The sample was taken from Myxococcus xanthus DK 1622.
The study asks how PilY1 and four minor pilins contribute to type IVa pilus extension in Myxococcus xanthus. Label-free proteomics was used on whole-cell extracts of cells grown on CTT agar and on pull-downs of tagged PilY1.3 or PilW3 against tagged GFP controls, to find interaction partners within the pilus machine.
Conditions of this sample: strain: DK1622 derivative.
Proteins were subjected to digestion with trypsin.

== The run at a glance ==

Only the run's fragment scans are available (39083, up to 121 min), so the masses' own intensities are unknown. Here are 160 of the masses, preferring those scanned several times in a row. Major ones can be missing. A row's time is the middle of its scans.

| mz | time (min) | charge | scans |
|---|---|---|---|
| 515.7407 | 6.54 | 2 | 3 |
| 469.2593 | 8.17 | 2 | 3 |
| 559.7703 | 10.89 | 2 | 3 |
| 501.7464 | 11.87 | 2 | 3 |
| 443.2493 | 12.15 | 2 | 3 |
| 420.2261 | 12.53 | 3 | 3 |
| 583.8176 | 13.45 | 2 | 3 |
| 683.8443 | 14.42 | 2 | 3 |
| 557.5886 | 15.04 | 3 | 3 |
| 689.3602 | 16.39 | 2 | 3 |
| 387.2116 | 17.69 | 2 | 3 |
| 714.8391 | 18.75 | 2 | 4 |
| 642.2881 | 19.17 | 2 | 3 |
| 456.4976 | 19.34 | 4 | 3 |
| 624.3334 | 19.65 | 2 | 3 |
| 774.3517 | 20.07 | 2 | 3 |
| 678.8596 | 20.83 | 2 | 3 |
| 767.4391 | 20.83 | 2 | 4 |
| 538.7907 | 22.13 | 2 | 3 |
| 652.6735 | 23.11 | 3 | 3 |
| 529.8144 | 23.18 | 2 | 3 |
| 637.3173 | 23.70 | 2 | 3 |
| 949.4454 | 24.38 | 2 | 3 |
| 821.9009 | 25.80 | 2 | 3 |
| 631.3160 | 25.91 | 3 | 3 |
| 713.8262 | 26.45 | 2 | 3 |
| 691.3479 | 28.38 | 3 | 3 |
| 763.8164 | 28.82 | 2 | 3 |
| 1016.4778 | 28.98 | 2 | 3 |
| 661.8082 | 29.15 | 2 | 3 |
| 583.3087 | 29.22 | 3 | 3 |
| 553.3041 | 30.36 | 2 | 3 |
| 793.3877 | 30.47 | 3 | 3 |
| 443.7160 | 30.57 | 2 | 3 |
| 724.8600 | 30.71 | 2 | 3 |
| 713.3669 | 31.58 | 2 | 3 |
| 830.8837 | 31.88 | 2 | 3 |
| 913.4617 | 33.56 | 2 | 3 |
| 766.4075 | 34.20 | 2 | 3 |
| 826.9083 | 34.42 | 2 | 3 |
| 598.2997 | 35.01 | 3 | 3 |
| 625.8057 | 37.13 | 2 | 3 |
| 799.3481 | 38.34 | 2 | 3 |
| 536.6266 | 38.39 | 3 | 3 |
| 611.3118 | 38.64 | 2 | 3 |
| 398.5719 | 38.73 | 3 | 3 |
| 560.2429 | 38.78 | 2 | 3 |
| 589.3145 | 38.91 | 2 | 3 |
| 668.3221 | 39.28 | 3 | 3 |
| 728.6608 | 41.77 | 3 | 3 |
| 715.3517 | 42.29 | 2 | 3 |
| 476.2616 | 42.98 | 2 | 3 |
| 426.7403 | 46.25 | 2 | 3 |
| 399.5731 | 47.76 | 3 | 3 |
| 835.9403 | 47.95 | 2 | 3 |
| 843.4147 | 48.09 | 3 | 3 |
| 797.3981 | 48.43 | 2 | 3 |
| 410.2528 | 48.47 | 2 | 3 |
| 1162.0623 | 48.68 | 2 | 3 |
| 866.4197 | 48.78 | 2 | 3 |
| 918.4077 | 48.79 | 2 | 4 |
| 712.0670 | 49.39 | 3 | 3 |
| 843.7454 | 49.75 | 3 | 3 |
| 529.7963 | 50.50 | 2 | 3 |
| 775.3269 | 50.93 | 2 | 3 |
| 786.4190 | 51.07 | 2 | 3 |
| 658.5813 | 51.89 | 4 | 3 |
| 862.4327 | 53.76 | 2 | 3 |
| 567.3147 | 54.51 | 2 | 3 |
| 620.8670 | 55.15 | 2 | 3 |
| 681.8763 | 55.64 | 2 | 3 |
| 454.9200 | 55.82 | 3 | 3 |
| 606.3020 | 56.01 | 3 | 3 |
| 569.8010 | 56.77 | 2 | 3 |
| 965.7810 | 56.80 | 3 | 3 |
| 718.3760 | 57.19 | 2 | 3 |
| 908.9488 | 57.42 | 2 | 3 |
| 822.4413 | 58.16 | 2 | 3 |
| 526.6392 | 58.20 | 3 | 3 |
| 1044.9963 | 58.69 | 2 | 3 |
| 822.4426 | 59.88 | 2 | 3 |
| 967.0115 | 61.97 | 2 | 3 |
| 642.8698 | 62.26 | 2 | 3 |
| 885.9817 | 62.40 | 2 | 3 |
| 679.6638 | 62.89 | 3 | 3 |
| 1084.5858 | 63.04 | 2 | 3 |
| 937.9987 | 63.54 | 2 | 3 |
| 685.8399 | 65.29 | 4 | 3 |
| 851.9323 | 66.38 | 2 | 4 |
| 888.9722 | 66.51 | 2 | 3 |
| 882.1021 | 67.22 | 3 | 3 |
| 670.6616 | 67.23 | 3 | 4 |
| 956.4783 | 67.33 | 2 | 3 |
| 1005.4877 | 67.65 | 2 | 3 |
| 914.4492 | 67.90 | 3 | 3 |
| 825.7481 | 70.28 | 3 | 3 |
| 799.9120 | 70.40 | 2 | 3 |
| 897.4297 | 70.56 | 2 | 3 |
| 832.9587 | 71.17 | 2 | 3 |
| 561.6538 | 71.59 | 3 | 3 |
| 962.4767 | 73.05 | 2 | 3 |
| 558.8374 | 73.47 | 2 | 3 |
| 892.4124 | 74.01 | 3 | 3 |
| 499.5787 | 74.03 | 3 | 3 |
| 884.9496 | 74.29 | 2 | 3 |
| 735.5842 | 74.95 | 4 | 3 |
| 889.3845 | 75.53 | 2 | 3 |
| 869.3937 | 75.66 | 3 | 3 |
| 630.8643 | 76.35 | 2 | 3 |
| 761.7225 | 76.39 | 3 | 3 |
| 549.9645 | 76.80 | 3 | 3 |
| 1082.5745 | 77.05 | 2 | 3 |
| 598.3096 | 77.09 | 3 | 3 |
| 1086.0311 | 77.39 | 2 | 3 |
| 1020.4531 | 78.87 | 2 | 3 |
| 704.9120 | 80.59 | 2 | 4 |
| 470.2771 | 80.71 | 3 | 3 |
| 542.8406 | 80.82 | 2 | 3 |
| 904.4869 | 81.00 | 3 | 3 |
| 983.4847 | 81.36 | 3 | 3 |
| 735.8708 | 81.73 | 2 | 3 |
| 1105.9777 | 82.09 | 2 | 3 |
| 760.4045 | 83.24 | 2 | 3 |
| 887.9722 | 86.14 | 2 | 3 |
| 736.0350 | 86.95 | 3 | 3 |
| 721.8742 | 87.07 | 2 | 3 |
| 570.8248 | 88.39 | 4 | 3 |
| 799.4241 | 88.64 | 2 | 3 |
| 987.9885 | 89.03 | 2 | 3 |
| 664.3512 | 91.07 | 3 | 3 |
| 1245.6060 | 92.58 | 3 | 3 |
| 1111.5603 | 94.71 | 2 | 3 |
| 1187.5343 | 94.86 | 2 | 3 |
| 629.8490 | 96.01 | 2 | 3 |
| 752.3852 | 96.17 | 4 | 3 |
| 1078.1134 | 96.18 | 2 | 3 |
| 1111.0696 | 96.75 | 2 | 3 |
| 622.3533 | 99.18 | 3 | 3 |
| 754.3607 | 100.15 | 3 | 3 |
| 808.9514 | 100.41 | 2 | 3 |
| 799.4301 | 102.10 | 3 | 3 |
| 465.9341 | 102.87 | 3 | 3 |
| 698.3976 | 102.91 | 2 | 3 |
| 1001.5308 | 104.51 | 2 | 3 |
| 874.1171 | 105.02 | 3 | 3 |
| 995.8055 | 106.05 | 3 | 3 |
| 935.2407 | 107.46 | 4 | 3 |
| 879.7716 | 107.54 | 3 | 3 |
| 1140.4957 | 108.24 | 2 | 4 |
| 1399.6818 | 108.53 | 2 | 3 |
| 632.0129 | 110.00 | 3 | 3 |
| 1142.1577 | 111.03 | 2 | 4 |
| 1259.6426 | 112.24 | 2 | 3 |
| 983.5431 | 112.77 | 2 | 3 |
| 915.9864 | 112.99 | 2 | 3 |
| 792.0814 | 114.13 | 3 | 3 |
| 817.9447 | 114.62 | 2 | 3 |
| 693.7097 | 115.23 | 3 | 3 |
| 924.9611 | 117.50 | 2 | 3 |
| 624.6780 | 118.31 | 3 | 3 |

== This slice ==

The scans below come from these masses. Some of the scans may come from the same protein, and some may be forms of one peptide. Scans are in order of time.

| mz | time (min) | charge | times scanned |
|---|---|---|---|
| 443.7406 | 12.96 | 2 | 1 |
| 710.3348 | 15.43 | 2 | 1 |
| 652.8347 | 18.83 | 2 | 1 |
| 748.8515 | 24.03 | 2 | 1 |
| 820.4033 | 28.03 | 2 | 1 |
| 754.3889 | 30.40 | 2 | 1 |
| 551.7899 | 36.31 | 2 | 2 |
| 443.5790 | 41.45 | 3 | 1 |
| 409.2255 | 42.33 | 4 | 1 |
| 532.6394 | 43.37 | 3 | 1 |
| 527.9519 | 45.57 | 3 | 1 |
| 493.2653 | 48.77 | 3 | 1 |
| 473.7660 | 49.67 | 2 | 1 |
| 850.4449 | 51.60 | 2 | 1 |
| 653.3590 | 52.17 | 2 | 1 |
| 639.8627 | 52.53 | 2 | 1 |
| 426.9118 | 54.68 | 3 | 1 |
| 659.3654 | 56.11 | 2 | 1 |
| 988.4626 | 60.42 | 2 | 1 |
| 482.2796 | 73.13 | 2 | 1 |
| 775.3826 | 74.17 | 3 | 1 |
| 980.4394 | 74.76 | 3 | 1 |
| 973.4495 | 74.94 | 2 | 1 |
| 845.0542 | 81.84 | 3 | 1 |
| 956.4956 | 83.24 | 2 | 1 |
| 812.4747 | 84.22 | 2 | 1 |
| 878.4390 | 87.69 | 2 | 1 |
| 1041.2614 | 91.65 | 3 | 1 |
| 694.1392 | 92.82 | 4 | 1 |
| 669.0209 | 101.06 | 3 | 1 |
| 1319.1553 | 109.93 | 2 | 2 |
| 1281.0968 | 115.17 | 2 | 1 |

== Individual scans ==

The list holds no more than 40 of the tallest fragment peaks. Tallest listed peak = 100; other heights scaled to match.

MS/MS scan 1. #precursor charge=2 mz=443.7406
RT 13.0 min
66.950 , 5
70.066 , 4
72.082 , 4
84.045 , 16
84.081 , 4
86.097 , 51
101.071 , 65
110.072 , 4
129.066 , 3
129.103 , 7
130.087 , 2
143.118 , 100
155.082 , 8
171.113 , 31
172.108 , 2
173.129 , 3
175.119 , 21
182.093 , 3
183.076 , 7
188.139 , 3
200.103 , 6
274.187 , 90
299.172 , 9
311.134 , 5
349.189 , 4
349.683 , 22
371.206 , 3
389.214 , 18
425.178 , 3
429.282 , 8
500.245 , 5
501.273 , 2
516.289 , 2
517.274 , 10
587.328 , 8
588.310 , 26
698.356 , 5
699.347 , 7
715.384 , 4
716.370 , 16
Fragment assignments: y1+ +R at 175.119; y2+ +V at 274.187; y4+ +EN at 517.274; y5+ +A at 588.310; y6+ +Q at 716.370; b2+ +GL at 171.113; b3+ +Q at 299.172; y3-NH3+ at 371.206; y4-NH3+ at 500.245; y6-H2O+ at 698.356; y6-NH3+ at 699.347; y6-H2O++ at 349.683; a2+ at 143.118; internal-QA-CO at 172.108; internal-QA at 200.103; V immonium at 72.082; E-H2O immonium at 84.045; L/I immonium at 86.097; Q immonium at 101.071
Suggested sequence: GLQAENVR (confidence 0.99)

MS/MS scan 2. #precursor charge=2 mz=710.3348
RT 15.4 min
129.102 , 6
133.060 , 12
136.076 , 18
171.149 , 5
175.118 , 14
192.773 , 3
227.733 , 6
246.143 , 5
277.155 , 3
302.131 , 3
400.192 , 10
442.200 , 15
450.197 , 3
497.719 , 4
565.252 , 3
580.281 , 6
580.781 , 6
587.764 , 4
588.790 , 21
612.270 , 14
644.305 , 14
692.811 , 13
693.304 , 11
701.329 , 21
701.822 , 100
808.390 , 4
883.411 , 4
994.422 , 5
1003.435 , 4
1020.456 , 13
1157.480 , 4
Fragment assignments: y1+ +N at 133.060; y2+ +L at 246.143; y6+ at 808.390; y9++ +RPD at 588.790; b3+ +QDR at 400.192; b5+ +PD at 612.270; b7++ +RD at 442.200; b9++ +QY at 587.764; b10++ +L at 644.305; y8-NH3+ at 1003.435; y9-NH3++ at 580.281; b8-NH3+ at 994.422; b8-NH3++ at 497.719; b9-NH3+ at 1157.480; p-H2O++ at 701.329; p-NH3++ at 701.822; internal-YL at 277.155; Y immonium at 136.076; y9-NH3++ isotope at 580.781
Suggested sequence: QDRPDRDQYLN (confidence 0.99)

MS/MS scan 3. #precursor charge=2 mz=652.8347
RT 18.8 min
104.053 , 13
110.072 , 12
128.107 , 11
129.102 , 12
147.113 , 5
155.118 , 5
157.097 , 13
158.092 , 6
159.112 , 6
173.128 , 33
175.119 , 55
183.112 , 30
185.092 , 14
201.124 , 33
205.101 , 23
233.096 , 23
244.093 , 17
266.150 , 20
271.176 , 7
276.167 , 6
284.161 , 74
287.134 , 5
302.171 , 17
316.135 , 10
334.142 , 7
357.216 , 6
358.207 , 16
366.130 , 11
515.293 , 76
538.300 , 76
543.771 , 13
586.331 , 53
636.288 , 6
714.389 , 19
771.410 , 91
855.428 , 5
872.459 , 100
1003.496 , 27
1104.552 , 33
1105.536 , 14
Fragment assignments: y1+ +R at 175.119; y2+ +T at 276.167; y5+ +PAA at 515.293; y6+ +A at 586.331; y7+ +Q at 714.389; y8+ +G at 771.410; y9+ +T at 872.459; y10+ +M at 1003.496; y11+ +T at 1104.552; b2+ +VT at 201.124; b3+ +T at 302.171; y1-NH3+ at 158.092; y9-NH3+ at 855.428; y11-H2O++ at 543.771; b2-H2O+ at 183.112; b3-H2O+ at 284.161; a2+ at 173.128; internal-TM-CO at 205.101; internal-TM at 233.096; internal-TGQ at 287.134; internal-TTM-H2O at 316.135; internal-TTM at 334.142; M immonium at 104.053
Suggested sequence: VTTMTGQAPAATR (confidence 0.99)

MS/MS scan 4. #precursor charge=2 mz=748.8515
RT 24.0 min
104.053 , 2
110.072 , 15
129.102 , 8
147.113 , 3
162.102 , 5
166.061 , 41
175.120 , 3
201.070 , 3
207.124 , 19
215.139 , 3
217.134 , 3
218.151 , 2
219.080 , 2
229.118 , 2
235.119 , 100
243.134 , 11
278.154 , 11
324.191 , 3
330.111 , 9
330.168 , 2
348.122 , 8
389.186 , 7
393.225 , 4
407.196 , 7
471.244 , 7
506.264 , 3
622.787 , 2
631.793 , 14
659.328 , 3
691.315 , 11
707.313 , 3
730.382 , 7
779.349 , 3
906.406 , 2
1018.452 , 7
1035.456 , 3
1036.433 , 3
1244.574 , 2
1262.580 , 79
Fragment assignments: y1+ +R at 175.120; y3+ +AF at 393.225; y5+ +HE at 659.328; y8+ +TEE at 1018.452; y10+ +PF at 1262.580; y10++ at 631.793; b2+ +PH at 235.119; y10-H2O+ at 1244.574; y10-H2O++ at 622.787; b6-H2O+ at 691.315; a2+ at 207.124; H immonium at 110.072
Suggested sequence: PHPFTEEHEAFR (confidence 0.90)

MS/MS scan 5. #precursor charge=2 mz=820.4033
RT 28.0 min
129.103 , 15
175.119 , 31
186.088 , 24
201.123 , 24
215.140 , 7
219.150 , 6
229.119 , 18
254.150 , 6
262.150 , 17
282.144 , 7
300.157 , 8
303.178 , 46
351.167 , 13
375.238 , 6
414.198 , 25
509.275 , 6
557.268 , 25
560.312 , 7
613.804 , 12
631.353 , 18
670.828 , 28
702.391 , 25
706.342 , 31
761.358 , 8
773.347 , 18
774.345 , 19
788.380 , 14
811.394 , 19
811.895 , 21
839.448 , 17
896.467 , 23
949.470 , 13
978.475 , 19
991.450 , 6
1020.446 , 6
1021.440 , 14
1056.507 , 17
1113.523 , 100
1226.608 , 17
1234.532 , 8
Fragment assignments: y1+ +R at 175.119; y2+ +S at 262.150; y3+ +L at 375.238; y5+ +NA at 560.312; y6+ +A at 631.353; y7+ +A at 702.391; y8+ +H at 839.448; y9+ +G at 896.467; y10+ +C[+57.0215] at 1056.507; y11+ +G at 1113.523; y11++ at 557.268; y12+ +I at 1226.608; y12++ at 613.804; y13++ +N at 670.828; y14++ +A at 706.342; b2+ +EV at 229.119; b3+ +A at 300.157; b4+ +N at 414.198; b3-H2O+ at 282.144; b5-H2O+ at 509.275; b10-H2O+ at 991.450; a2+ at 201.123; p-H2O++ at 811.394; p-NH3++ at 811.895; internal-AN at 186.088
Suggested sequence: EVANIGC[+57.0215]GHAANALSR (confidence 0.99)

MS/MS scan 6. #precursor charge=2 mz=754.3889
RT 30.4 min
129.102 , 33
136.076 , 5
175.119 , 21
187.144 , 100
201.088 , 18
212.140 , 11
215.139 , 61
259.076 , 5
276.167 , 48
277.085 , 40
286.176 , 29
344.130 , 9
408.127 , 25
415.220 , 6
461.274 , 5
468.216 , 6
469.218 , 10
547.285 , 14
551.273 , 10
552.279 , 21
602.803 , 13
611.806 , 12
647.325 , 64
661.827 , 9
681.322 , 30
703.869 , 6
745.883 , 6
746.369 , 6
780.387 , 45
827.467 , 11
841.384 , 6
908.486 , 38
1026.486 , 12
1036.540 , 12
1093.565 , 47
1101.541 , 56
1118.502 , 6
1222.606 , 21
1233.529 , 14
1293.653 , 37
Fragment assignments: y1+ +R at 175.119; y2+ +T at 276.167; y4+ +FE at 552.279; y5+ +E at 681.322; y6+ +V at 780.387; y7+ +K at 908.486; y8+ +Q at 1036.540; y9+ +G at 1093.565; y9++ at 547.285; y10+ +E at 1222.606; y10++ at 611.806; y11+ +A at 1293.653; y11++ at 647.325; y12++ +L at 703.869; b2+ +TL at 215.139; b3+ +A at 286.176; b4+ +E at 415.220; b8+ at 827.467; y10-H2O++ at 602.803; a2+ at 187.144; p-NH3++ at 745.883; internal-AE at 201.088
Suggested sequence: TLAEGQKVEFETR (confidence 0.99)

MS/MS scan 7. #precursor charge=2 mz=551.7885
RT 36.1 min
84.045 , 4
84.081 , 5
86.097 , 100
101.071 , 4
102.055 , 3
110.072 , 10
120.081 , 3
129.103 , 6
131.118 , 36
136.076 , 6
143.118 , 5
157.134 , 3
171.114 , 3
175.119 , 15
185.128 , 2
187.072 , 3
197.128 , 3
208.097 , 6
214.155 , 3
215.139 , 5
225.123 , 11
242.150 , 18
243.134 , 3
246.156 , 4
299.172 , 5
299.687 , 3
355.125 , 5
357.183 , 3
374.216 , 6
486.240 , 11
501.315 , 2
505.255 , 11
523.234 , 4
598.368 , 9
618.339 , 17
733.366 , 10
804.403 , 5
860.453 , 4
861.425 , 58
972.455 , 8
Fragment assignments: y1+ +R at 175.119; y2+ +A at 246.156; y3+ +Q at 374.216; y4+ +M at 505.255; y5+ +L at 618.339; y6+ +D at 733.366; y7+ +A at 804.403; y8+ +G at 861.425; b2+ +LQ at 242.150; b3+ +G at 299.172; y9-NH3+ at 972.455; y9-H2O++ at 486.240; b2-NH3+ at 225.123; a2+ at 214.155; internal-AD at 187.072; Q-NH3 immonium at 84.045; L/I immonium at 86.097; Q immonium at 101.071
Suggested sequence: LQGADLMQAR (confidence 0.99)

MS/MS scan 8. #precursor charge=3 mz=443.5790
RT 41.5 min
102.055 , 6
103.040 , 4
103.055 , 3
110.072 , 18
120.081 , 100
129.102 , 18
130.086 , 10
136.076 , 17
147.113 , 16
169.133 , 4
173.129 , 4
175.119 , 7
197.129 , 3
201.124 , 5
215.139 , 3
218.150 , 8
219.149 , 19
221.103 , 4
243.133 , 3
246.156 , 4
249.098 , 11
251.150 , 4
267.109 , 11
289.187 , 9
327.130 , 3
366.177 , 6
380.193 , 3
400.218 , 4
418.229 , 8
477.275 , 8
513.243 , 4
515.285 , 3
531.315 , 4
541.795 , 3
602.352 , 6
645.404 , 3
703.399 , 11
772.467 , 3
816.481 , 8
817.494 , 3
Fragment assignments: y1+ +K at 147.113; y2+ +A at 218.150; y3+ +A at 289.187; y4+ +E at 418.229; y5+ +I at 531.315; y6+ +A at 602.352; y7+ +T at 703.399; y8+ +L at 816.481; y9++ +H at 477.275; y10++ +E at 541.795; b4+ at 513.243; y1-H2O+ at 129.102; y1-NH3+ at 130.086; y2-NH3+ at 201.124; y4-H2O+ at 400.218; a2+ at 219.149; internal-LT-H2O at 197.129; internal-LT at 215.139; internal-IE at 243.133; internal-EH-H2O at 249.098; internal-HL at 251.150; internal-EH at 267.109; internal-VEH at 366.177; internal-EHL at 380.193; E immonium at 102.055; H immonium at 110.072; F immonium at 120.081
Suggested sequence: FVEHLTAIEAAK (confidence 0.99)

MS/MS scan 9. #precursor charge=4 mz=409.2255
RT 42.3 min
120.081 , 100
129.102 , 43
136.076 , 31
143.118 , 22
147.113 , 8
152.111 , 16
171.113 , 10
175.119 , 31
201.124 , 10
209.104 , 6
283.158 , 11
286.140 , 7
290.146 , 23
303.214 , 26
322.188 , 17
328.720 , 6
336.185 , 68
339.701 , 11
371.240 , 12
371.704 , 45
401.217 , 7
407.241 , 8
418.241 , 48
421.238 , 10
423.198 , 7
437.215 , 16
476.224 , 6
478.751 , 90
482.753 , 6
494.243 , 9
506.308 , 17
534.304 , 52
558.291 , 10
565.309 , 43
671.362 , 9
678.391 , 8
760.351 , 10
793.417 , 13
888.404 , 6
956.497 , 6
Fragment assignments: y1+ +K at 147.113; y2+ +R at 303.214; y2++ at 152.111; y3+ +D at 418.241; y4+ +F at 565.309; y4++ at 283.158; y5+ +L at 678.391; y5++ at 339.701; y6+ +D at 793.417; b3+ +RLT at 371.240; b4+ +Y at 534.304; b5+ +H at 671.362; b5++ at 336.185; b6++ +A at 371.704; b7++ +V at 421.238; b8+ +D at 956.497; b8++ at 478.751; y1-H2O+ at 129.102; y3-NH3+ at 401.217; a4+ at 506.308; internal-AV-CO at 143.118; internal-AV at 171.113; internal-HA at 209.104; internal-AVD at 286.140; internal-HAVD at 423.198; F immonium at 120.081; Y immonium at 136.076
Suggested sequence: RLTYHAVDLFDRK (confidence 0.99)

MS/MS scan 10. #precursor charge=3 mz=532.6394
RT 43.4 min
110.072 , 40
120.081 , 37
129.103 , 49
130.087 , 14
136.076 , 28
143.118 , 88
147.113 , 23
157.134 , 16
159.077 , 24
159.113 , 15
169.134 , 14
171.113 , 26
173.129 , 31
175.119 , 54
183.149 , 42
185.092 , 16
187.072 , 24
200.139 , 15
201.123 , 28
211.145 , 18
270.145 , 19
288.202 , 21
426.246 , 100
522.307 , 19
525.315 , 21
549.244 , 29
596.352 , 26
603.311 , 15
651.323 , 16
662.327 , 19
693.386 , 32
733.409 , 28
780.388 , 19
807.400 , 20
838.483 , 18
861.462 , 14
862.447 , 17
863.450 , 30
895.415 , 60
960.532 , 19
Fragment assignments: y1+ +R at 175.119; y4+ +PPG at 426.246; y5+ +V at 525.315; y6+ +A at 596.352; y7+ +H at 733.409; y13++ at 693.386; b2+ +LP at 211.145; a2+ at 183.149; H immonium at 110.072
Suggested sequence: LPPSVQQLHAVPPGR (confidence 0.90)

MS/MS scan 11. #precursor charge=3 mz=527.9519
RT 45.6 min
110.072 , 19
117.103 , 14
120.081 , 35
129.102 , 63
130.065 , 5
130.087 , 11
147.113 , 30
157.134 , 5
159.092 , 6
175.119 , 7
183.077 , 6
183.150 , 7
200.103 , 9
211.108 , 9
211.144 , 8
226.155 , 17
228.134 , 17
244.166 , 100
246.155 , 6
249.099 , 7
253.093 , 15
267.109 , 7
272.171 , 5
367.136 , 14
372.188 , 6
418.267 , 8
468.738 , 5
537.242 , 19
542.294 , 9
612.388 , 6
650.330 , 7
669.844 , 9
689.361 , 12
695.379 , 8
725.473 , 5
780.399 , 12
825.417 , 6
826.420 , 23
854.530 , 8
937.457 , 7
Fragment assignments: y1+ +K at 147.113; y2+ +P at 244.166; y7+ at 780.399; b4+ at 372.188; b6+ +LG at 542.294; b7+ +F at 689.361; b13++ at 669.844; y1-H2O+ at 129.102; y1-NH3+ at 130.087; y2-H2O+ at 226.155; b3-H2O++ at 120.081; internal-IN at 228.134; internal-HD at 253.093; internal-NHD at 367.136; H immonium at 110.072
Suggested sequence: KAGDLGFLGINHDPK (confidence 0.90)

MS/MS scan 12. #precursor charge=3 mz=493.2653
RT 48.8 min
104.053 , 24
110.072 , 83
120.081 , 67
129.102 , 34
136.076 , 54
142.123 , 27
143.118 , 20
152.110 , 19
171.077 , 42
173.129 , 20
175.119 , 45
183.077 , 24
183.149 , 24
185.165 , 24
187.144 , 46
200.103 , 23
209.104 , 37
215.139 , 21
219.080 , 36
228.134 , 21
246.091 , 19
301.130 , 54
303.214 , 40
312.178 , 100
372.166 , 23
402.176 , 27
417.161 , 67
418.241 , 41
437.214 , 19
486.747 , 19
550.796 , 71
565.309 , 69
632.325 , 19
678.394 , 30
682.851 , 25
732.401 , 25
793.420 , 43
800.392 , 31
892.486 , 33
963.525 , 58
Relative to scan 9, the neutral mass is about 156.10 Da lighter. The peaks in common include that scan's y2+, y2++, y3+, y4+, y5+ and y6+. Moved by the same mass: that scan's b3+ to 215.139 (b2+ here), b8+ to 800.392 (b7+ here).
Fragment assignments: y2+ +RK at 303.214; y2++ at 152.110; y3+ +D at 418.241; y4+ +F at 565.309; y5+ +L at 678.394; y6+ +D at 793.420; y7+ +V at 892.486; y8+ +A at 963.525; y9++ +H at 550.796; y10++ +Y at 632.325; y11++ +T at 682.851; b2+ +LT at 215.139; b7+ at 800.392; y1-H2O+ at 129.102; a2+ at 187.144; internal-HA at 209.104; internal-YH at 301.130; internal-YHA at 372.166; internal-TYH at 402.176; H immonium at 110.072; F immonium at 120.081; Y immonium at 136.076
Suggested sequence: LTYHAVDLFDRK (confidence 0.99)

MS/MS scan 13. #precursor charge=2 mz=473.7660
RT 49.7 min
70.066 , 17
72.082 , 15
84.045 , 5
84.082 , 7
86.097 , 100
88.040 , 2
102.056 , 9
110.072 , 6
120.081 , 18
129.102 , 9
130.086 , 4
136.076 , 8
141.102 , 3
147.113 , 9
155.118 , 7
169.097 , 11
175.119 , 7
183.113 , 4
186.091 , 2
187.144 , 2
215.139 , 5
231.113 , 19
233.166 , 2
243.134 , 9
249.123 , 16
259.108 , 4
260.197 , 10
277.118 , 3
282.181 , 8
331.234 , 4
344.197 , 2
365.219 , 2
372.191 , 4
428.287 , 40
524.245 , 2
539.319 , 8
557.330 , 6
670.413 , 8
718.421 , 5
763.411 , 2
Fragment assignments: y1+ +K at 147.113; y2+ +L at 260.197; y3+ +A at 331.234; y4+ +P at 428.287; y5+ +E at 557.330; y6+ +L at 670.413; b2+ +EF at 277.118; y1-H2O+ at 129.102; y1-NH3+ at 130.086; y5-H2O+ at 539.319; b2-H2O+ at 259.108; b3-H2O+ at 372.191; a1+ at 102.056; a2+ at 249.123; internal-PA-CO at 141.102; internal-PA at 169.097; internal-LE-CO at 215.139; internal-LE at 243.134; internal-PAL at 282.181; P immonium at 70.066; E-H2O immonium at 84.045; K-NH3 immonium at 84.082; L/I immonium at 86.097; F immonium at 120.081
Suggested sequence: EFLEPALK (confidence 0.99)

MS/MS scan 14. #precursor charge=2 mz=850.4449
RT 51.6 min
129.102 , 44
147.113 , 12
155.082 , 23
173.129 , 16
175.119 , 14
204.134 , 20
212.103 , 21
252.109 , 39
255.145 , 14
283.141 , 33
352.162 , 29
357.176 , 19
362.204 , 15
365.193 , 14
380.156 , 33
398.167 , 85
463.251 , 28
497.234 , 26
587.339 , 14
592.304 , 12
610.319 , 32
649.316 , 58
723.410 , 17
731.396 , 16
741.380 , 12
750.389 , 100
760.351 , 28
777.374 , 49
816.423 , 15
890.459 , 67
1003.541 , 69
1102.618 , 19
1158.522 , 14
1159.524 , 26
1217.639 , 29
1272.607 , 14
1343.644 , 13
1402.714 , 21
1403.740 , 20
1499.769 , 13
Fragment assignments: y1+ +K at 147.113; y2+ +G at 204.134; y4+ +GT at 362.204; y5+ +T at 463.251; y7+ +GE at 649.316; y8+ +Q at 777.374; y9+ +I at 890.459; y10+ +L at 1003.541; y11+ +V at 1102.618; y12+ +D at 1217.639; y15+ +GGA at 1402.714; y16+ +P at 1499.769; y16++ at 750.389; y1-H2O+ at 129.102; y8-NH3+ at 760.351; y16-H2O++ at 741.380; a2+ at 173.129; internal-PG at 155.082; internal-PGG at 212.103; internal-PGGA at 283.141; internal-PGGAD at 398.167; internal-PGGADV at 497.234
Suggested sequence: LSPGGADVLIQGETGTGK (confidence 0.99)

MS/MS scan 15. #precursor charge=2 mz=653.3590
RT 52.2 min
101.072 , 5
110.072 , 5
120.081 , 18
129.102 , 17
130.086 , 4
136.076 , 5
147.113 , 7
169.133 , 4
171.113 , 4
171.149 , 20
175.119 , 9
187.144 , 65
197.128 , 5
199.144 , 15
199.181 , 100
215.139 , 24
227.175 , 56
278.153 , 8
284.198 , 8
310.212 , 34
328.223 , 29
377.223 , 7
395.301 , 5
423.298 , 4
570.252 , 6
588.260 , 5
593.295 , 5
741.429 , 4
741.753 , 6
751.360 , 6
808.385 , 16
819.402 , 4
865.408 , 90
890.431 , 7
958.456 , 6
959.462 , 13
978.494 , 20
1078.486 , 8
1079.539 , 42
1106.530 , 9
Fragment assignments: y1+ +K at 147.113; y2+ +M at 278.153; y3+ +V at 377.223; y5+ +SE at 593.295; y7+ +GT at 751.360; y8+ +G at 808.385; y9+ +G at 865.408; y10+ +I at 978.494; y11+ +T at 1079.539; b2+ +LI at 227.175; b3+ +T at 328.223; y1-H2O+ at 129.102; y1-NH3+ at 130.086; b3-H2O+ at 310.212; b4-H2O+ at 423.298; a2+ at 199.181; internal-IG at 171.113; internal-IT-CO at 187.144; internal-IT-H2O at 197.128; internal-IT at 215.139
Suggested sequence: LITIGGGTSEVMK (confidence 0.99)

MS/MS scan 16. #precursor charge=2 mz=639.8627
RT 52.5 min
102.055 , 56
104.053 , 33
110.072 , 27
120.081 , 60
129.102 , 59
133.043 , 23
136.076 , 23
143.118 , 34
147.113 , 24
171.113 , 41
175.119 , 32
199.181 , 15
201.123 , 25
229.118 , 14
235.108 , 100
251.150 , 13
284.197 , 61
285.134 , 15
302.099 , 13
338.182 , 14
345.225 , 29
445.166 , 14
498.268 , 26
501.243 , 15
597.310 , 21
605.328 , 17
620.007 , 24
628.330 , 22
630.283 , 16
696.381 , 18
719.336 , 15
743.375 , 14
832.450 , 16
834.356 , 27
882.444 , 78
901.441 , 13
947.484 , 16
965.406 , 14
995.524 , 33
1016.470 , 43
Fragment assignments: y1+ +R at 175.119; y3+ +GI at 345.225; y5+ +HD at 597.310; y6+ +V at 696.381; y8+ +GE at 882.444; y9+ +L at 995.524; y9++ at 498.268; b2+ +GL at 171.113; b3+ +L at 284.197; a2+ at 143.118; E immonium at 102.055; H immonium at 110.072
Suggested sequence: GLLLGEVHDGIR (confidence 0.99)
Probable co-eluting peptide: GLKDVDIEVDGGINATTAK, charge 3, m/z 639.34; its peaks: y1+ at 147.113; y6+ at 605.328; b6+ at 628.330; y9+ at 832.450; y10+ at 947.484

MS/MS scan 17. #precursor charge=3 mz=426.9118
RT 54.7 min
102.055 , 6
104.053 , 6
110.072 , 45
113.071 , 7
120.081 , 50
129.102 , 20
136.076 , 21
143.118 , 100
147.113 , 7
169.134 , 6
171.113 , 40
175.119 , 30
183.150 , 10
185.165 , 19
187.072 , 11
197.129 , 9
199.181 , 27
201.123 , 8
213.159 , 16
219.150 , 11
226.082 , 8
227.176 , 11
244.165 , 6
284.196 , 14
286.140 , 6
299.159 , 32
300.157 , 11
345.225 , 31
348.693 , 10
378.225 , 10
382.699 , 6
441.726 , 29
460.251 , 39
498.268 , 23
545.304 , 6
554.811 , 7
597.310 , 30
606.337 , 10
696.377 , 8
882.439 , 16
Same neutral mass as scan 16, in a different charge state, but 2 min later. Recurring here: that scan's b2+, b3+, y1+, y3+, y5+, y6+, y8+ and y9++.
Fragment assignments: y1+ +R at 175.119; y3+ +GI at 345.225; y4+ +D at 460.251; y5+ +H at 597.310; y5++ at 299.159; y6+ +V at 696.377; y6++ at 348.693; y8+ +GE at 882.439; y8++ at 441.726; y9++ +L at 498.268; y10++ +L at 554.811; b2+ +GL at 171.113; b3+ +L at 284.196; a2+ at 143.118; internal-GE at 187.072; internal-LL-CO at 199.181; internal-LL at 227.176; internal-GEV at 286.140; internal-LGE at 300.157; E immonium at 102.055; H immonium at 110.072
Suggested sequence: GLLLGEVHDGIR (confidence 0.99)

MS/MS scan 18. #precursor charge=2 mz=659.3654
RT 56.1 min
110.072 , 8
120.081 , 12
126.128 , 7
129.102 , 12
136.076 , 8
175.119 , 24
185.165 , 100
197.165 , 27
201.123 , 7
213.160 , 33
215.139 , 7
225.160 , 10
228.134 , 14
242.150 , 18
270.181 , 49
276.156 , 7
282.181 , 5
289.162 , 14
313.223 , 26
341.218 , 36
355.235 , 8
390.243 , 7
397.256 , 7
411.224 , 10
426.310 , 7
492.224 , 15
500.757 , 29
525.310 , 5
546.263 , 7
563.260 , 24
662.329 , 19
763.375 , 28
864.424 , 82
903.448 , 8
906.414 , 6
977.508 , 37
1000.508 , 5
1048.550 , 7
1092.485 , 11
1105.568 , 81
Fragment assignments: y1+ +R at 175.119; y4+ +GME at 492.224; y5+ +A at 563.260; y6+ +V at 662.329; y7+ +T at 763.375; y8+ +T at 864.424; y9+ +I at 977.508; y10+ +A at 1048.550; y11+ +G at 1105.568; b2+ +LV at 213.160; b3+ +G at 270.181; b4+ +A at 341.218; a2+ at 185.165; a4+ at 313.223; internal-TV at 201.123; internal-IT at 215.139; internal-VGA at 228.134; internal-GAI at 242.150
Suggested sequence: LVGAITTVAGMER (confidence 0.99)

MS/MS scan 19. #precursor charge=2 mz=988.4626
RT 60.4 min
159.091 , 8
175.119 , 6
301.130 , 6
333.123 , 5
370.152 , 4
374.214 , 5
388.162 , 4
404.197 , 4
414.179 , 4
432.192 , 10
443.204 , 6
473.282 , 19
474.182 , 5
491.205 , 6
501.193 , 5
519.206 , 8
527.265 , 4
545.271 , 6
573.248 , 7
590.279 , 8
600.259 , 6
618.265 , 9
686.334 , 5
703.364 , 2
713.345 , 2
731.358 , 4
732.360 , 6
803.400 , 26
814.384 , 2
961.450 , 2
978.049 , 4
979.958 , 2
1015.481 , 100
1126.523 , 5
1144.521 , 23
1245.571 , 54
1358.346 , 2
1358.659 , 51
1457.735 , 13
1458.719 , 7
Fragment assignments: y1+ +R at 175.119; y4+ +GAA at 374.214; y5+ +V at 473.282; y8+ +GSD at 732.360; y9+ +A at 803.400; y11+ +PD at 1015.481; y12+ +E at 1144.521; y13+ +T at 1245.571; y14+ +L at 1358.659; y15+ +V at 1457.735; b3+ +WGG at 301.130; b4+ +S at 388.162; b5+ +M at 519.206; b6+ +V at 618.265; b7+ +L at 731.358; b9+ +TE at 961.450; y12-H2O+ at 1126.523; b4-H2O+ at 370.152; b5-H2O+ at 501.193; b6-H2O+ at 600.259; b7-H2O+ at 713.345; b8-H2O+ at 814.384; a5+ at 491.205; a6+ at 590.279; a7+ at 703.364; p-NH3++ at 979.958; internal-GGSM at 333.123; W immonium at 159.091
Suggested sequence: WGGSMVLTEPDAGSDVGAAR (confidence 0.99)

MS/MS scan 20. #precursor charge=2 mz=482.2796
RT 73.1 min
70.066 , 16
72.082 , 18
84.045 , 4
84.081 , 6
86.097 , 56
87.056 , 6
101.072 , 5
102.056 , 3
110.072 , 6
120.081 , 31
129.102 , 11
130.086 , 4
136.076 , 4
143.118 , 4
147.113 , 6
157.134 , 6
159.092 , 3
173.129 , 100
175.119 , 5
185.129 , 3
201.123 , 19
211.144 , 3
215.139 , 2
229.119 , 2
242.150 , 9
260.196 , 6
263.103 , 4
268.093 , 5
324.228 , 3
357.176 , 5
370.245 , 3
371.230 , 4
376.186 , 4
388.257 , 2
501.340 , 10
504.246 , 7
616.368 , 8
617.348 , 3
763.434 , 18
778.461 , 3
Fragment assignments: y1+ +K at 147.113; y2+ +I at 260.196; y3+ +Q at 388.257; y4+ +I at 501.340; y5+ +D at 616.368; y6+ +F at 763.434; b2+ +SL at 201.123; y1-H2O+ at 129.102; y1-NH3+ at 130.086; y3-H2O+ at 370.245; y3-NH3+ at 371.230; a2+ at 173.129; internal-DI at 229.119; internal-IQ at 242.150; internal-FD at 263.103; internal-DIQ at 357.176; internal-LFD at 376.186; internal-FDIQ at 504.246; Q-NH3 immonium at 84.045; K-NH3 immonium at 84.081; L/I immonium at 86.097; Q immonium at 101.072; F immonium at 120.081
Suggested sequence: SLFDIQIK (confidence 0.99)

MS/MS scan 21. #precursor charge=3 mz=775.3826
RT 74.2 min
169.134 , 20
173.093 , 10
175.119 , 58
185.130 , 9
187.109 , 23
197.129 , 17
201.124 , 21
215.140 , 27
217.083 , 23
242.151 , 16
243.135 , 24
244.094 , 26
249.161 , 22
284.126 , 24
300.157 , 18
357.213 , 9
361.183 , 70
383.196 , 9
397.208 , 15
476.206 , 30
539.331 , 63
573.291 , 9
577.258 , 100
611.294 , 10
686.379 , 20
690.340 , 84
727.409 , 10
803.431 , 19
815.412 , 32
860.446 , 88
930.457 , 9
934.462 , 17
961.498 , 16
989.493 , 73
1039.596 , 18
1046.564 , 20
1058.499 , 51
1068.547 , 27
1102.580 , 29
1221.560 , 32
Fragment assignments: none made
Suggested sequence: unidentified

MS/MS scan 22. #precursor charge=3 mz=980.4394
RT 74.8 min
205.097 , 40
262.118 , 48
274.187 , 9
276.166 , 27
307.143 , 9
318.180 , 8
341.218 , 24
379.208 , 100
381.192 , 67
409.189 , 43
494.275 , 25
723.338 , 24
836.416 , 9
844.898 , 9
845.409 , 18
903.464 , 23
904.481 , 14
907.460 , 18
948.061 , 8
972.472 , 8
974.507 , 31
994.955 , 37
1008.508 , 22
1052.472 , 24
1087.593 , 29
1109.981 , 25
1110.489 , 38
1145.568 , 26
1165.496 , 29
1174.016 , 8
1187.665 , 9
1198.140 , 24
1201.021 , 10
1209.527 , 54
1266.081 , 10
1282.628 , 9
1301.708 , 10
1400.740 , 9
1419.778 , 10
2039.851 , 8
Fragment assignments: y3+ +GFR at 379.208; y6+ +QTD at 723.338; y7+ +I at 836.416; y8+ +A at 907.460; y9+ +T at 1008.508; y10+ +H at 1145.568; y11+ +H at 1282.628; y14++ +VFC[+57.0215] at 844.898; y18++ at 994.955; y20++ +DD at 1109.981; y21++ +Q at 1174.016; y22++ +A at 1209.527; y23++ +I at 1266.081; b2+ +GF at 205.097; b3+ +G at 262.118; b4+ +F at 409.189; y21-NH3++ at 1165.496; y22-NH3++ at 1201.021; a4+ at 381.192; internal-GFI at 318.180; y20++ isotope at 1110.489
Suggested sequence: GFGFIAQDDGGADVFC[+57.0215]HHTAIQTDGFR (confidence 0.90)

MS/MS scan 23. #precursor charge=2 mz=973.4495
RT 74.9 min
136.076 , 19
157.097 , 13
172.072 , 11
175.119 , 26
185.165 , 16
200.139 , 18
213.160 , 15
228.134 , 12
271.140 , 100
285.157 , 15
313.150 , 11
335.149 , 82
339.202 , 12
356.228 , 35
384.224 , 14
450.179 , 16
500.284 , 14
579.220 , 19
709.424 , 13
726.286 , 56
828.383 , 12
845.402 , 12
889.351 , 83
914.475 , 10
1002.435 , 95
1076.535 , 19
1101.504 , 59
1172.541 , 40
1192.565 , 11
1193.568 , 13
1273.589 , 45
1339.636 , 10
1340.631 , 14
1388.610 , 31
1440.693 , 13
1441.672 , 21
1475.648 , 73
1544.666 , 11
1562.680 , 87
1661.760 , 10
Fragment assignments: y1+ +R at 175.119; y2+ +C[+57.0215] at 335.149; y3+ +D at 450.179; y4+ +E at 579.220; y5+ +F at 726.286; y6+ +Y at 889.351; y7+ +L at 1002.435; y8+ +V at 1101.504; y9+ +A at 1172.541; y10+ +T at 1273.589; y11+ +D at 1388.610; y12+ +S at 1475.648; y13+ +S at 1562.680; b2+ +VG at 157.097; b3+ +N at 271.140; b4+ +L at 384.224; b9+ at 845.402; y13-H2O+ at 1544.666; a4+ at 356.228; internal-GN at 172.072; internal-VL-CO at 185.165; internal-NL-CO at 200.139; internal-VL at 213.160; internal-NL at 228.134; internal-GNL at 285.157; Y immonium at 136.076
Suggested sequence: VGNLSSDTAVLYFEDC[+57.0215]R (confidence 0.99)

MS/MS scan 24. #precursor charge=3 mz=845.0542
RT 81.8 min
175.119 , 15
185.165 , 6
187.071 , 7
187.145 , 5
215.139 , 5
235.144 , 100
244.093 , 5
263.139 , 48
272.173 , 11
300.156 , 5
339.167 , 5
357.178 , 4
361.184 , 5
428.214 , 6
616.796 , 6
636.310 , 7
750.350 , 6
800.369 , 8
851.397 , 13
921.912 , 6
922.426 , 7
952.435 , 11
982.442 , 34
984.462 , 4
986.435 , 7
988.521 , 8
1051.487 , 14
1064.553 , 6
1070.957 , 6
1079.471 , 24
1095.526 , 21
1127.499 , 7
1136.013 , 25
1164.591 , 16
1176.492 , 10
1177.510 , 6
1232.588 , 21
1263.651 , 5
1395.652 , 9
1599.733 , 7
Fragment assignments: y1+ +R at 175.119; y3+ +GE at 361.184; y5+ +FQ at 636.310; y6+ +N at 750.350; y7+ +T at 851.397; y8+ +M at 982.442; y9+ +I at 1095.526; y10+ +H at 1232.588; y10++ at 616.796; y11+ +Y at 1395.652; y13+ +GF at 1599.733; y13++ at 800.369; y15++ +NE at 921.912; y16++ +E at 986.435; y18++ +GE at 1079.471; y19++ +L at 1136.013; b2+ +YV at 263.139; y18-NH3++ at 1070.957; y19-NH3++ at 1127.499; a2+ at 235.144; internal-GE at 187.071; internal-EN at 244.093; internal-LGE at 300.156
Suggested sequence: YVLGEENEGFYHIMTNFQGER (confidence 0.99)
Probable co-eluting peptide: EINAVIVFDVSGEGGGK, charge 2, m/z 845.94; its peaks: b3+ at 357.178; b4+ at 428.214; y10+ at 952.435; y12+ at 1164.591; y13+ at 1263.651

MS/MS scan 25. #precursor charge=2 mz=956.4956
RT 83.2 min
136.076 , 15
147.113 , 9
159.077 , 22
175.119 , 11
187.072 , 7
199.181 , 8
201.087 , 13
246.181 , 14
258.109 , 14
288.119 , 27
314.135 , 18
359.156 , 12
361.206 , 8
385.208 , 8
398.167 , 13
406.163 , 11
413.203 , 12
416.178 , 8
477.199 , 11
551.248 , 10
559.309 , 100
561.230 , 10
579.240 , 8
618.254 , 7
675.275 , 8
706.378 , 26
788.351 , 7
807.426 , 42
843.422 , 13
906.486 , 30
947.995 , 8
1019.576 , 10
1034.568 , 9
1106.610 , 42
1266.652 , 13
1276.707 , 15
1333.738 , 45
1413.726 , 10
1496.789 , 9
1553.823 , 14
Fragment assignments: y1+ +K at 147.113; y2+ +V at 246.181; y3+ +D at 361.206; y5+ +PT at 559.309; y6+ +F at 706.378; y7+ +T at 807.426; y8+ +V at 906.486; y9+ +L at 1019.576; y10+ +S at 1106.610; y12+ +GI at 1276.707; y13+ +G at 1333.738; y14+ +Y at 1496.789; y15+ +G at 1553.823; b2+ +TG at 159.077; b3+ +E at 288.119; b4+ +A at 359.156; b5+ +G at 416.178; b6+ +Y at 579.240; b5-H2O+ at 398.167; b6-H2O+ at 561.230; b7-H2O+ at 618.254; b8-H2O+ at 675.275; b9-H2O+ at 788.351; a6+ at 551.248; internal-GE at 187.072; internal-EA at 201.087; internal-GEA at 258.109; internal-PTD at 314.135; internal-PTDV at 413.203; Y immonium at 136.076
Suggested sequence: TGEAGYGGISLVTFPTDVK (confidence 0.90)

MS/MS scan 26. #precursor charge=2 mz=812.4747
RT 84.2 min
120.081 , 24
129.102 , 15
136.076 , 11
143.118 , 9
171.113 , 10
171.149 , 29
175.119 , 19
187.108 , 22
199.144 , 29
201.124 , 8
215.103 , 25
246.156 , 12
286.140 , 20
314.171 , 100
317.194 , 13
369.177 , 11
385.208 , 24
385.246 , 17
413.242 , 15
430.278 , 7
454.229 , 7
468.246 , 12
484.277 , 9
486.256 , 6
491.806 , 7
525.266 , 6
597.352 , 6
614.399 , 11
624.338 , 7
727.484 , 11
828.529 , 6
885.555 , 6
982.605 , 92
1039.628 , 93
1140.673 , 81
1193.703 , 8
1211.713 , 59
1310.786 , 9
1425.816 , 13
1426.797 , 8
Fragment assignments: y1+ +R at 175.119; y2+ +A at 246.156; y3+ +A at 317.194; y4+ +L at 430.278; y6+ +AL at 614.399; y7+ +L at 727.484; y8+ +T at 828.529; y9+ +G at 885.555; y10+ +P at 982.605; y10++ at 491.806; y11+ +G at 1039.628; y12+ +T at 1140.673; y13+ +A at 1211.713; y14+ +V at 1310.786; y15+ +D at 1425.816; b2+ +VV at 199.144; b3+ +D at 314.171; b4+ +V at 413.242; b5+ +A at 484.277; y13-H2O+ at 1193.703; y13-H2O++ at 597.352; b7-H2O+ at 624.338; a2+ at 171.149; a4+ at 385.246; internal-VA-CO at 143.118; internal-VA at 171.113; internal-VD-CO at 187.108; internal-VD at 215.103; internal-DVA at 286.140; internal-VDVA at 385.208
Suggested sequence: VVDVATGPGTLALLAAR (confidence 0.99)

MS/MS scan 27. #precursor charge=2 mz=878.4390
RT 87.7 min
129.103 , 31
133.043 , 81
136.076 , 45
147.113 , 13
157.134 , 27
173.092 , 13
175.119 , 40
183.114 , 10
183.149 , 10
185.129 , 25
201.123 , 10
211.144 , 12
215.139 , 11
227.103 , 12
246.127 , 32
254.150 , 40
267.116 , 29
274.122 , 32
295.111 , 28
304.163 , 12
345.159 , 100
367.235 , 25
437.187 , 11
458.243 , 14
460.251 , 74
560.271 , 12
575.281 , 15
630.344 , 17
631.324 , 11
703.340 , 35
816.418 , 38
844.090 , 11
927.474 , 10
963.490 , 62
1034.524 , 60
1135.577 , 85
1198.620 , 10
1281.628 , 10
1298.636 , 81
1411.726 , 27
Fragment assignments: y1+ +R at 175.119; y2+ +E at 304.163; y4+ +GV at 460.251; y5+ +D at 575.281; y6+ +Q at 703.340; y7+ +I at 816.418; y8+ +F at 963.490; y9+ +A at 1034.524; y10+ +T at 1135.577; y11+ +Y at 1298.636; y12+ +L at 1411.726; b2+ +AL at 185.129; b3+ +C[+57.0215] at 345.159; b4+ +L at 458.243; y11-NH3+ at 1281.628; a2+ at 157.134; internal-TA at 173.092; internal-LC[+57.0215]-CO at 246.127; internal-LC[+57.0215] at 274.122; internal-C[+57.0215]LY at 437.187; C(cam) immonium at 133.043; Y immonium at 136.076
Suggested sequence: ALC[+57.0215]LYTAFIQDGVER (confidence 0.99)

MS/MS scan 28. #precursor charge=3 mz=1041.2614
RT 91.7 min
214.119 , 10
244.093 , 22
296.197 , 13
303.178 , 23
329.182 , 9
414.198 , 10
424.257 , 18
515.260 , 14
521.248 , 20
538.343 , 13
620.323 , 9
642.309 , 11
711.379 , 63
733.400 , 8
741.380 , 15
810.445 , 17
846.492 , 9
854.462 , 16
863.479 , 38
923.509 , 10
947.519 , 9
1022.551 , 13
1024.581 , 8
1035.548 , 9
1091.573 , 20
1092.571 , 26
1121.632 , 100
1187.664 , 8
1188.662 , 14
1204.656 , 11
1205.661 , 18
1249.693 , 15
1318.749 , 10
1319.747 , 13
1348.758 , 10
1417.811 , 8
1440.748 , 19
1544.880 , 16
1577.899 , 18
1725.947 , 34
Fragment assignments: y3+ +GAR at 303.178; y5+ +PD at 515.260; y7+ +PV at 711.379; y8+ +V at 810.445; y10+ +TL at 1024.581; y11+ +P at 1121.632; y12+ +Q at 1249.693; y13+ +V at 1348.758; y15+ +PV at 1544.880; b2+ +NV at 214.119; b4+ +AE at 414.198; b6+ +VE at 642.309; b7+ +V at 741.380; b8+ +L at 854.462; b16+ at 1577.899; b10-H2O+ at 1022.551; b13-H2O+ at 1318.749; b14-H2O+ at 1417.811; internal-DGA at 244.093; internal-PVV at 296.197; internal-PVVQ at 424.257; b13-H2O+ isotope at 1319.747
Suggested sequence: NVAEVEVLSVKPAVAAPVVQPTLVPVPDGAR (confidence 0.45) / NVAEVEVISVKPAVAAPVVQPTLVPVPDGAR (confidence 0.45)
I/L variants: identical fragment masses.

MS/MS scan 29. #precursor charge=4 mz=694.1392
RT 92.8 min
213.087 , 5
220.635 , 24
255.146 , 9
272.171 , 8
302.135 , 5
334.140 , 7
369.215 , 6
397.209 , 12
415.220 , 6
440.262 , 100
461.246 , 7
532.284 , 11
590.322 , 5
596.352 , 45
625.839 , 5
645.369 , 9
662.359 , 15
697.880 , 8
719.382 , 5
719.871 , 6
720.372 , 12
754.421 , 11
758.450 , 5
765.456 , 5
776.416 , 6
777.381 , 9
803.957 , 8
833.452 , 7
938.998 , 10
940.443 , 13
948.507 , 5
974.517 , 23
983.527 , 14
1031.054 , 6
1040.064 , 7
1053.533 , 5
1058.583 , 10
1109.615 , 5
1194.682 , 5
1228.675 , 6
Fragment assignments: y2+ +PR at 272.171; y4+ +PA at 440.262; y4++ at 220.635; y6+ +GV at 596.352; y12+ at 1194.682; b3+ +ETA at 302.135; b4+ +L at 415.220; b19++ at 983.527; b20++ +L at 1040.064; y2-NH3+ at 255.146; b2-H2O+ at 213.087; b4-H2O+ at 397.209; b12-H2O+ at 1228.675; b18-H2O++ at 938.998; b19-H2O++ at 974.517; b20-H2O++ at 1031.054
Suggested sequence: ETALLPHGNSLLPVHSLDALVGVPAPR (confidence 0.90)

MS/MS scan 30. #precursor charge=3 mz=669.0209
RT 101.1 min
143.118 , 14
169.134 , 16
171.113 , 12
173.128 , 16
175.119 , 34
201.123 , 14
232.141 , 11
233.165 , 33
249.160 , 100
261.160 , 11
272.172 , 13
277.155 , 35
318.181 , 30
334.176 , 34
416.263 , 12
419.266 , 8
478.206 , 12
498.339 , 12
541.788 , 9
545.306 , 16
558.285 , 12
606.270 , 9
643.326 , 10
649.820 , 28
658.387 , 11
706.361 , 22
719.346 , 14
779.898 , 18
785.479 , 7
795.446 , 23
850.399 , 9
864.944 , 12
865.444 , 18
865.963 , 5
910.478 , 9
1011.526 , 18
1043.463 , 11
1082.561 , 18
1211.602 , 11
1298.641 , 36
Fragment assignments: y1+ +R at 175.119; y2+ +G at 232.141; y4+ +AL at 416.263; y5+ +E at 545.306; y6+ +L at 658.387; y7+ +H at 795.446; y8+ +D at 910.478; y9+ +T at 1011.526; y10+ +A at 1082.561; y10++ at 541.788; y11+ +E at 1211.602; y12+ +S at 1298.641; y12++ at 649.820; y13++ +I at 706.361; y14++ +F at 779.898; y16++ +GL at 864.944; b2+ +YL at 277.155; b3+ +G at 334.176; a2+ at 249.160; internal-LG-CO at 143.118; internal-LG at 171.113; internal-IS-CO at 173.128; internal-IS at 201.123; internal-LF-CO at 233.165; internal-LF at 261.160; internal-GLF at 318.181; y16++ isotope at 865.444
Suggested sequence: YLGLFISEATDHLEALGR (confidence 0.99)

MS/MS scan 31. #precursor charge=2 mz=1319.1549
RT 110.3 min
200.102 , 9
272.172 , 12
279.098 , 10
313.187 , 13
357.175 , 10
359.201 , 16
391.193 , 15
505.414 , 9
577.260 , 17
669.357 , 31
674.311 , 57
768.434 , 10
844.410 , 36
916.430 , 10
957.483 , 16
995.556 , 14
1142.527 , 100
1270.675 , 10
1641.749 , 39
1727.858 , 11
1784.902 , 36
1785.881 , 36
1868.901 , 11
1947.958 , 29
Fragment assignments: y3+ +SER at 391.193; y5+ +AD at 577.260; y6+ +P at 674.311; y8+ +LE at 916.430; y10+ +PE at 1142.527; y15+ at 1641.749; y17+ +NL at 1868.901; b3+ +NVV at 313.187; b6+ +EQV at 669.357; b7+ +V at 768.434; b9+ +NL at 995.556; internal-VEQ at 357.175
Suggested sequence: NVVEQVVNLGEEALPELEPADSER selected as M+1 (confidence 0.90)

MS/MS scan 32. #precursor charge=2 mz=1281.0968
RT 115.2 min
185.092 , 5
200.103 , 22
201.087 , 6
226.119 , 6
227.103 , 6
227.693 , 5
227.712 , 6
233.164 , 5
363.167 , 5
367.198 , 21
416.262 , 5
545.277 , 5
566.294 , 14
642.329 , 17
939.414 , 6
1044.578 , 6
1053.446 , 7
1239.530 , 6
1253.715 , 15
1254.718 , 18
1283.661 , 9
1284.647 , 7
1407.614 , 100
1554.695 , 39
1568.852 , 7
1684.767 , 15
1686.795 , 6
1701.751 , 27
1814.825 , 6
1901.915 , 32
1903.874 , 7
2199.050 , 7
Fragment assignments: y4+ at 566.294; y7+ +EED at 939.414; y8+ +N at 1053.446; y9+ +W at 1239.530; y11+ +PA at 1407.614; y12+ +F at 1554.695; y13+ +F at 1701.751; y14+ +L at 1814.825; y18+ at 2199.050; b2+ +AQ at 200.103; b3+ +Y at 363.167; b6-H2O+ at 642.329; internal-PS at 185.092
Suggested sequence: AQYPSISLFFPAWNEEDYVER (confidence 0.90)

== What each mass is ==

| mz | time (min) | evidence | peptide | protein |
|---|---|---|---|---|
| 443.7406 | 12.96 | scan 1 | GLQAENVR | cspA |
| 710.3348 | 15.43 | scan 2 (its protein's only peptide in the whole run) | QDRPDRDQYLN | Rhomboid family intramembrane serine protease (Q1D006) (rests on one peptide) |
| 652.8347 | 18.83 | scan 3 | VTTMTGQAPAATR | difE |
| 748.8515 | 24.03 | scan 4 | PHPFTEEHEAFR | Acyl-CoA dehydrogenase (Q1D845) |
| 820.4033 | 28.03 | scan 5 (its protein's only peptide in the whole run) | EVANIGC[+57.0215]GHAANALSR | difG (rests on one peptide) |
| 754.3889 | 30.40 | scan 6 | TLAEGQKVEFETR | cspA |
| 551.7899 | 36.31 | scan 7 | LQGADLMQAR | Acyl-CoA dehydrogenase (Q1DF80) |
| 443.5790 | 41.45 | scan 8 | FVEHLTAIEAAK | Acyl-CoA dehydrogenase (Q1D845) |
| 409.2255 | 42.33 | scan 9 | RLTYHAVDLFDRK | Acyl-CoA dehydrogenase (Q1D845) |
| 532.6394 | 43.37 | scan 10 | LPPSVQQLHAVPPGR | Glycosyl transferase, group 2 family protein (Q1D1F6) |
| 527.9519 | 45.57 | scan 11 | KAGDLGFLGINHDPK | Acyl-CoA dehydrogenase (Q1D845) |
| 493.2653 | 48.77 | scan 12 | LTYHAVDLFDRK | Acyl-CoA dehydrogenase (Q1D845) |
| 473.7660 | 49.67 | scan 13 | EFLEPALK | Acyl-CoA dehydrogenase (Q1D845) |
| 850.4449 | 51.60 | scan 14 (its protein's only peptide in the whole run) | LSPGGADVLIQGETGTGK | Sigma-54 dependent transcriptional regulator, Fis family (Q1DG24) (rests on one peptide) |
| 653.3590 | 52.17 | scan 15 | LITIGGGTSEVMK | Acyl-CoA dehydrogenase (Q1D845) |
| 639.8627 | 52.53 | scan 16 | GLLLGEVHDGIR | Acyl-CoA dehydrogenase (Q1DF80) |
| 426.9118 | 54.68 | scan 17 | GLLLGEVHDGIR | Acyl-CoA dehydrogenase (Q1DF80) |
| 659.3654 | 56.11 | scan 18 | LVGAITTVAGMER | Acyl-CoA dehydrogenase (Q1D845) |
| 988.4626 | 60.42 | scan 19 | WGGSMVLTEPDAGSDVGAAR | Acyl-CoA dehydrogenase (Q1DF80) |
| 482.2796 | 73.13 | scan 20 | SLFDIQIK | Glycosyl transferase, group 2 family protein (Q1D1F6) |
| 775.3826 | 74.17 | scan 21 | unlabelled | - |
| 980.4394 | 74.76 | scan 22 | GFGFIAQDDGGADVFC[+57.0215]HHTAIQTDGFR | cspA |
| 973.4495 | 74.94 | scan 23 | VGNLSSDTAVLYFEDC[+57.0215]R | Acyl-CoA dehydrogenase (Q1D845) |
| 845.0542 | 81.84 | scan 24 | YVLGEENEGFYHIMTNFQGER | Acyl-CoA dehydrogenase (Q1D845) |
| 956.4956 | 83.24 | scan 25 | TGEAGYGGISLVTFPTDVK | Acyl-CoA dehydrogenase (Q1D845) |
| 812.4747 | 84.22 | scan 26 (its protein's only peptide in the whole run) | VVDVATGPGTLALLAAR | Methyltransferase, UbiE/COQ5 family (Q1D7Y1) (rests on one peptide) |
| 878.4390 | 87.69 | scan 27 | ALC[+57.0215]LYTAFIQDGVER | Acyl-CoA dehydrogenase (Q1DF80) |
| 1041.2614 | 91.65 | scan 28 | NVAEVEVLSVKPAVAAPVVQPTLVPVPDGAR (I or L uncertain) | difE |
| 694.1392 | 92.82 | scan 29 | ETALLPHGNSLLPVHSLDALVGVPAPR | difE |
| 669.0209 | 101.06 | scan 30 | YLGLFISEATDHLEALGR | difE |
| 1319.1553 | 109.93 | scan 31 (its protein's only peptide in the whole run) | NVVEQVVNLGEEALPELEPADSER selected as M+1 | Sigma-54 dependent transcriptional regulator, Fis family (Q1DG24) (rests on one peptide) |
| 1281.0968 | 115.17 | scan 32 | AQYPSISLFFPAWNEEDYVER | Glycosyl transferase, group 2 family protein (Q1D1F6) |

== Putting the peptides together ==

- Scans 1, 6 and 22: 3 peptides of Cold-shock protein CspA (cspA, Q1DBV4). These scans cover residues 14-53 and 58-65 of its 68 residues.
- Scans 3, 28, 29 and 30: 4 peptides of Chemotaxis protein CheA (difE, Q1CXR4). These scans cover residues 8-25, 124-136, 437-467 and 763-789 of its 857 residues.
- Scans 4, 8, 9, 11, 12, 13, 15, 18, 23, 24 and 25: 11 peptides of Acyl-CoA dehydrogenase (MXAN_2969, Q1D845). These scans cover residues 2-13, 44-58, 110-117, 173-191, 202-218, 223-256, 285-309 and 358-370 of its 379 residues.
- Scans 7, 16, 17, 19 and 27: 4 peptides of Acyl-CoA dehydrogenase (MXAN_0422, Q1DF80). These scans cover residues 161-180, 280-291, 327-336 and 367-381 of its 604 residues.
- Scans 10, 20 and 32: 3 peptides of Glycosyl transferase, group 2 family protein (MXAN_5367, Q1D1F6). These scans cover residues 2-22, 148-155 and 245-259 of its 263 residues.
- Scans 14 and 31: 2 peptides of Sigma-54 dependent transcriptional regulator, Fis family (MXAN_0116, Q1DG24). These scans cover residues 155-172 and 356-379 of its 446 residues.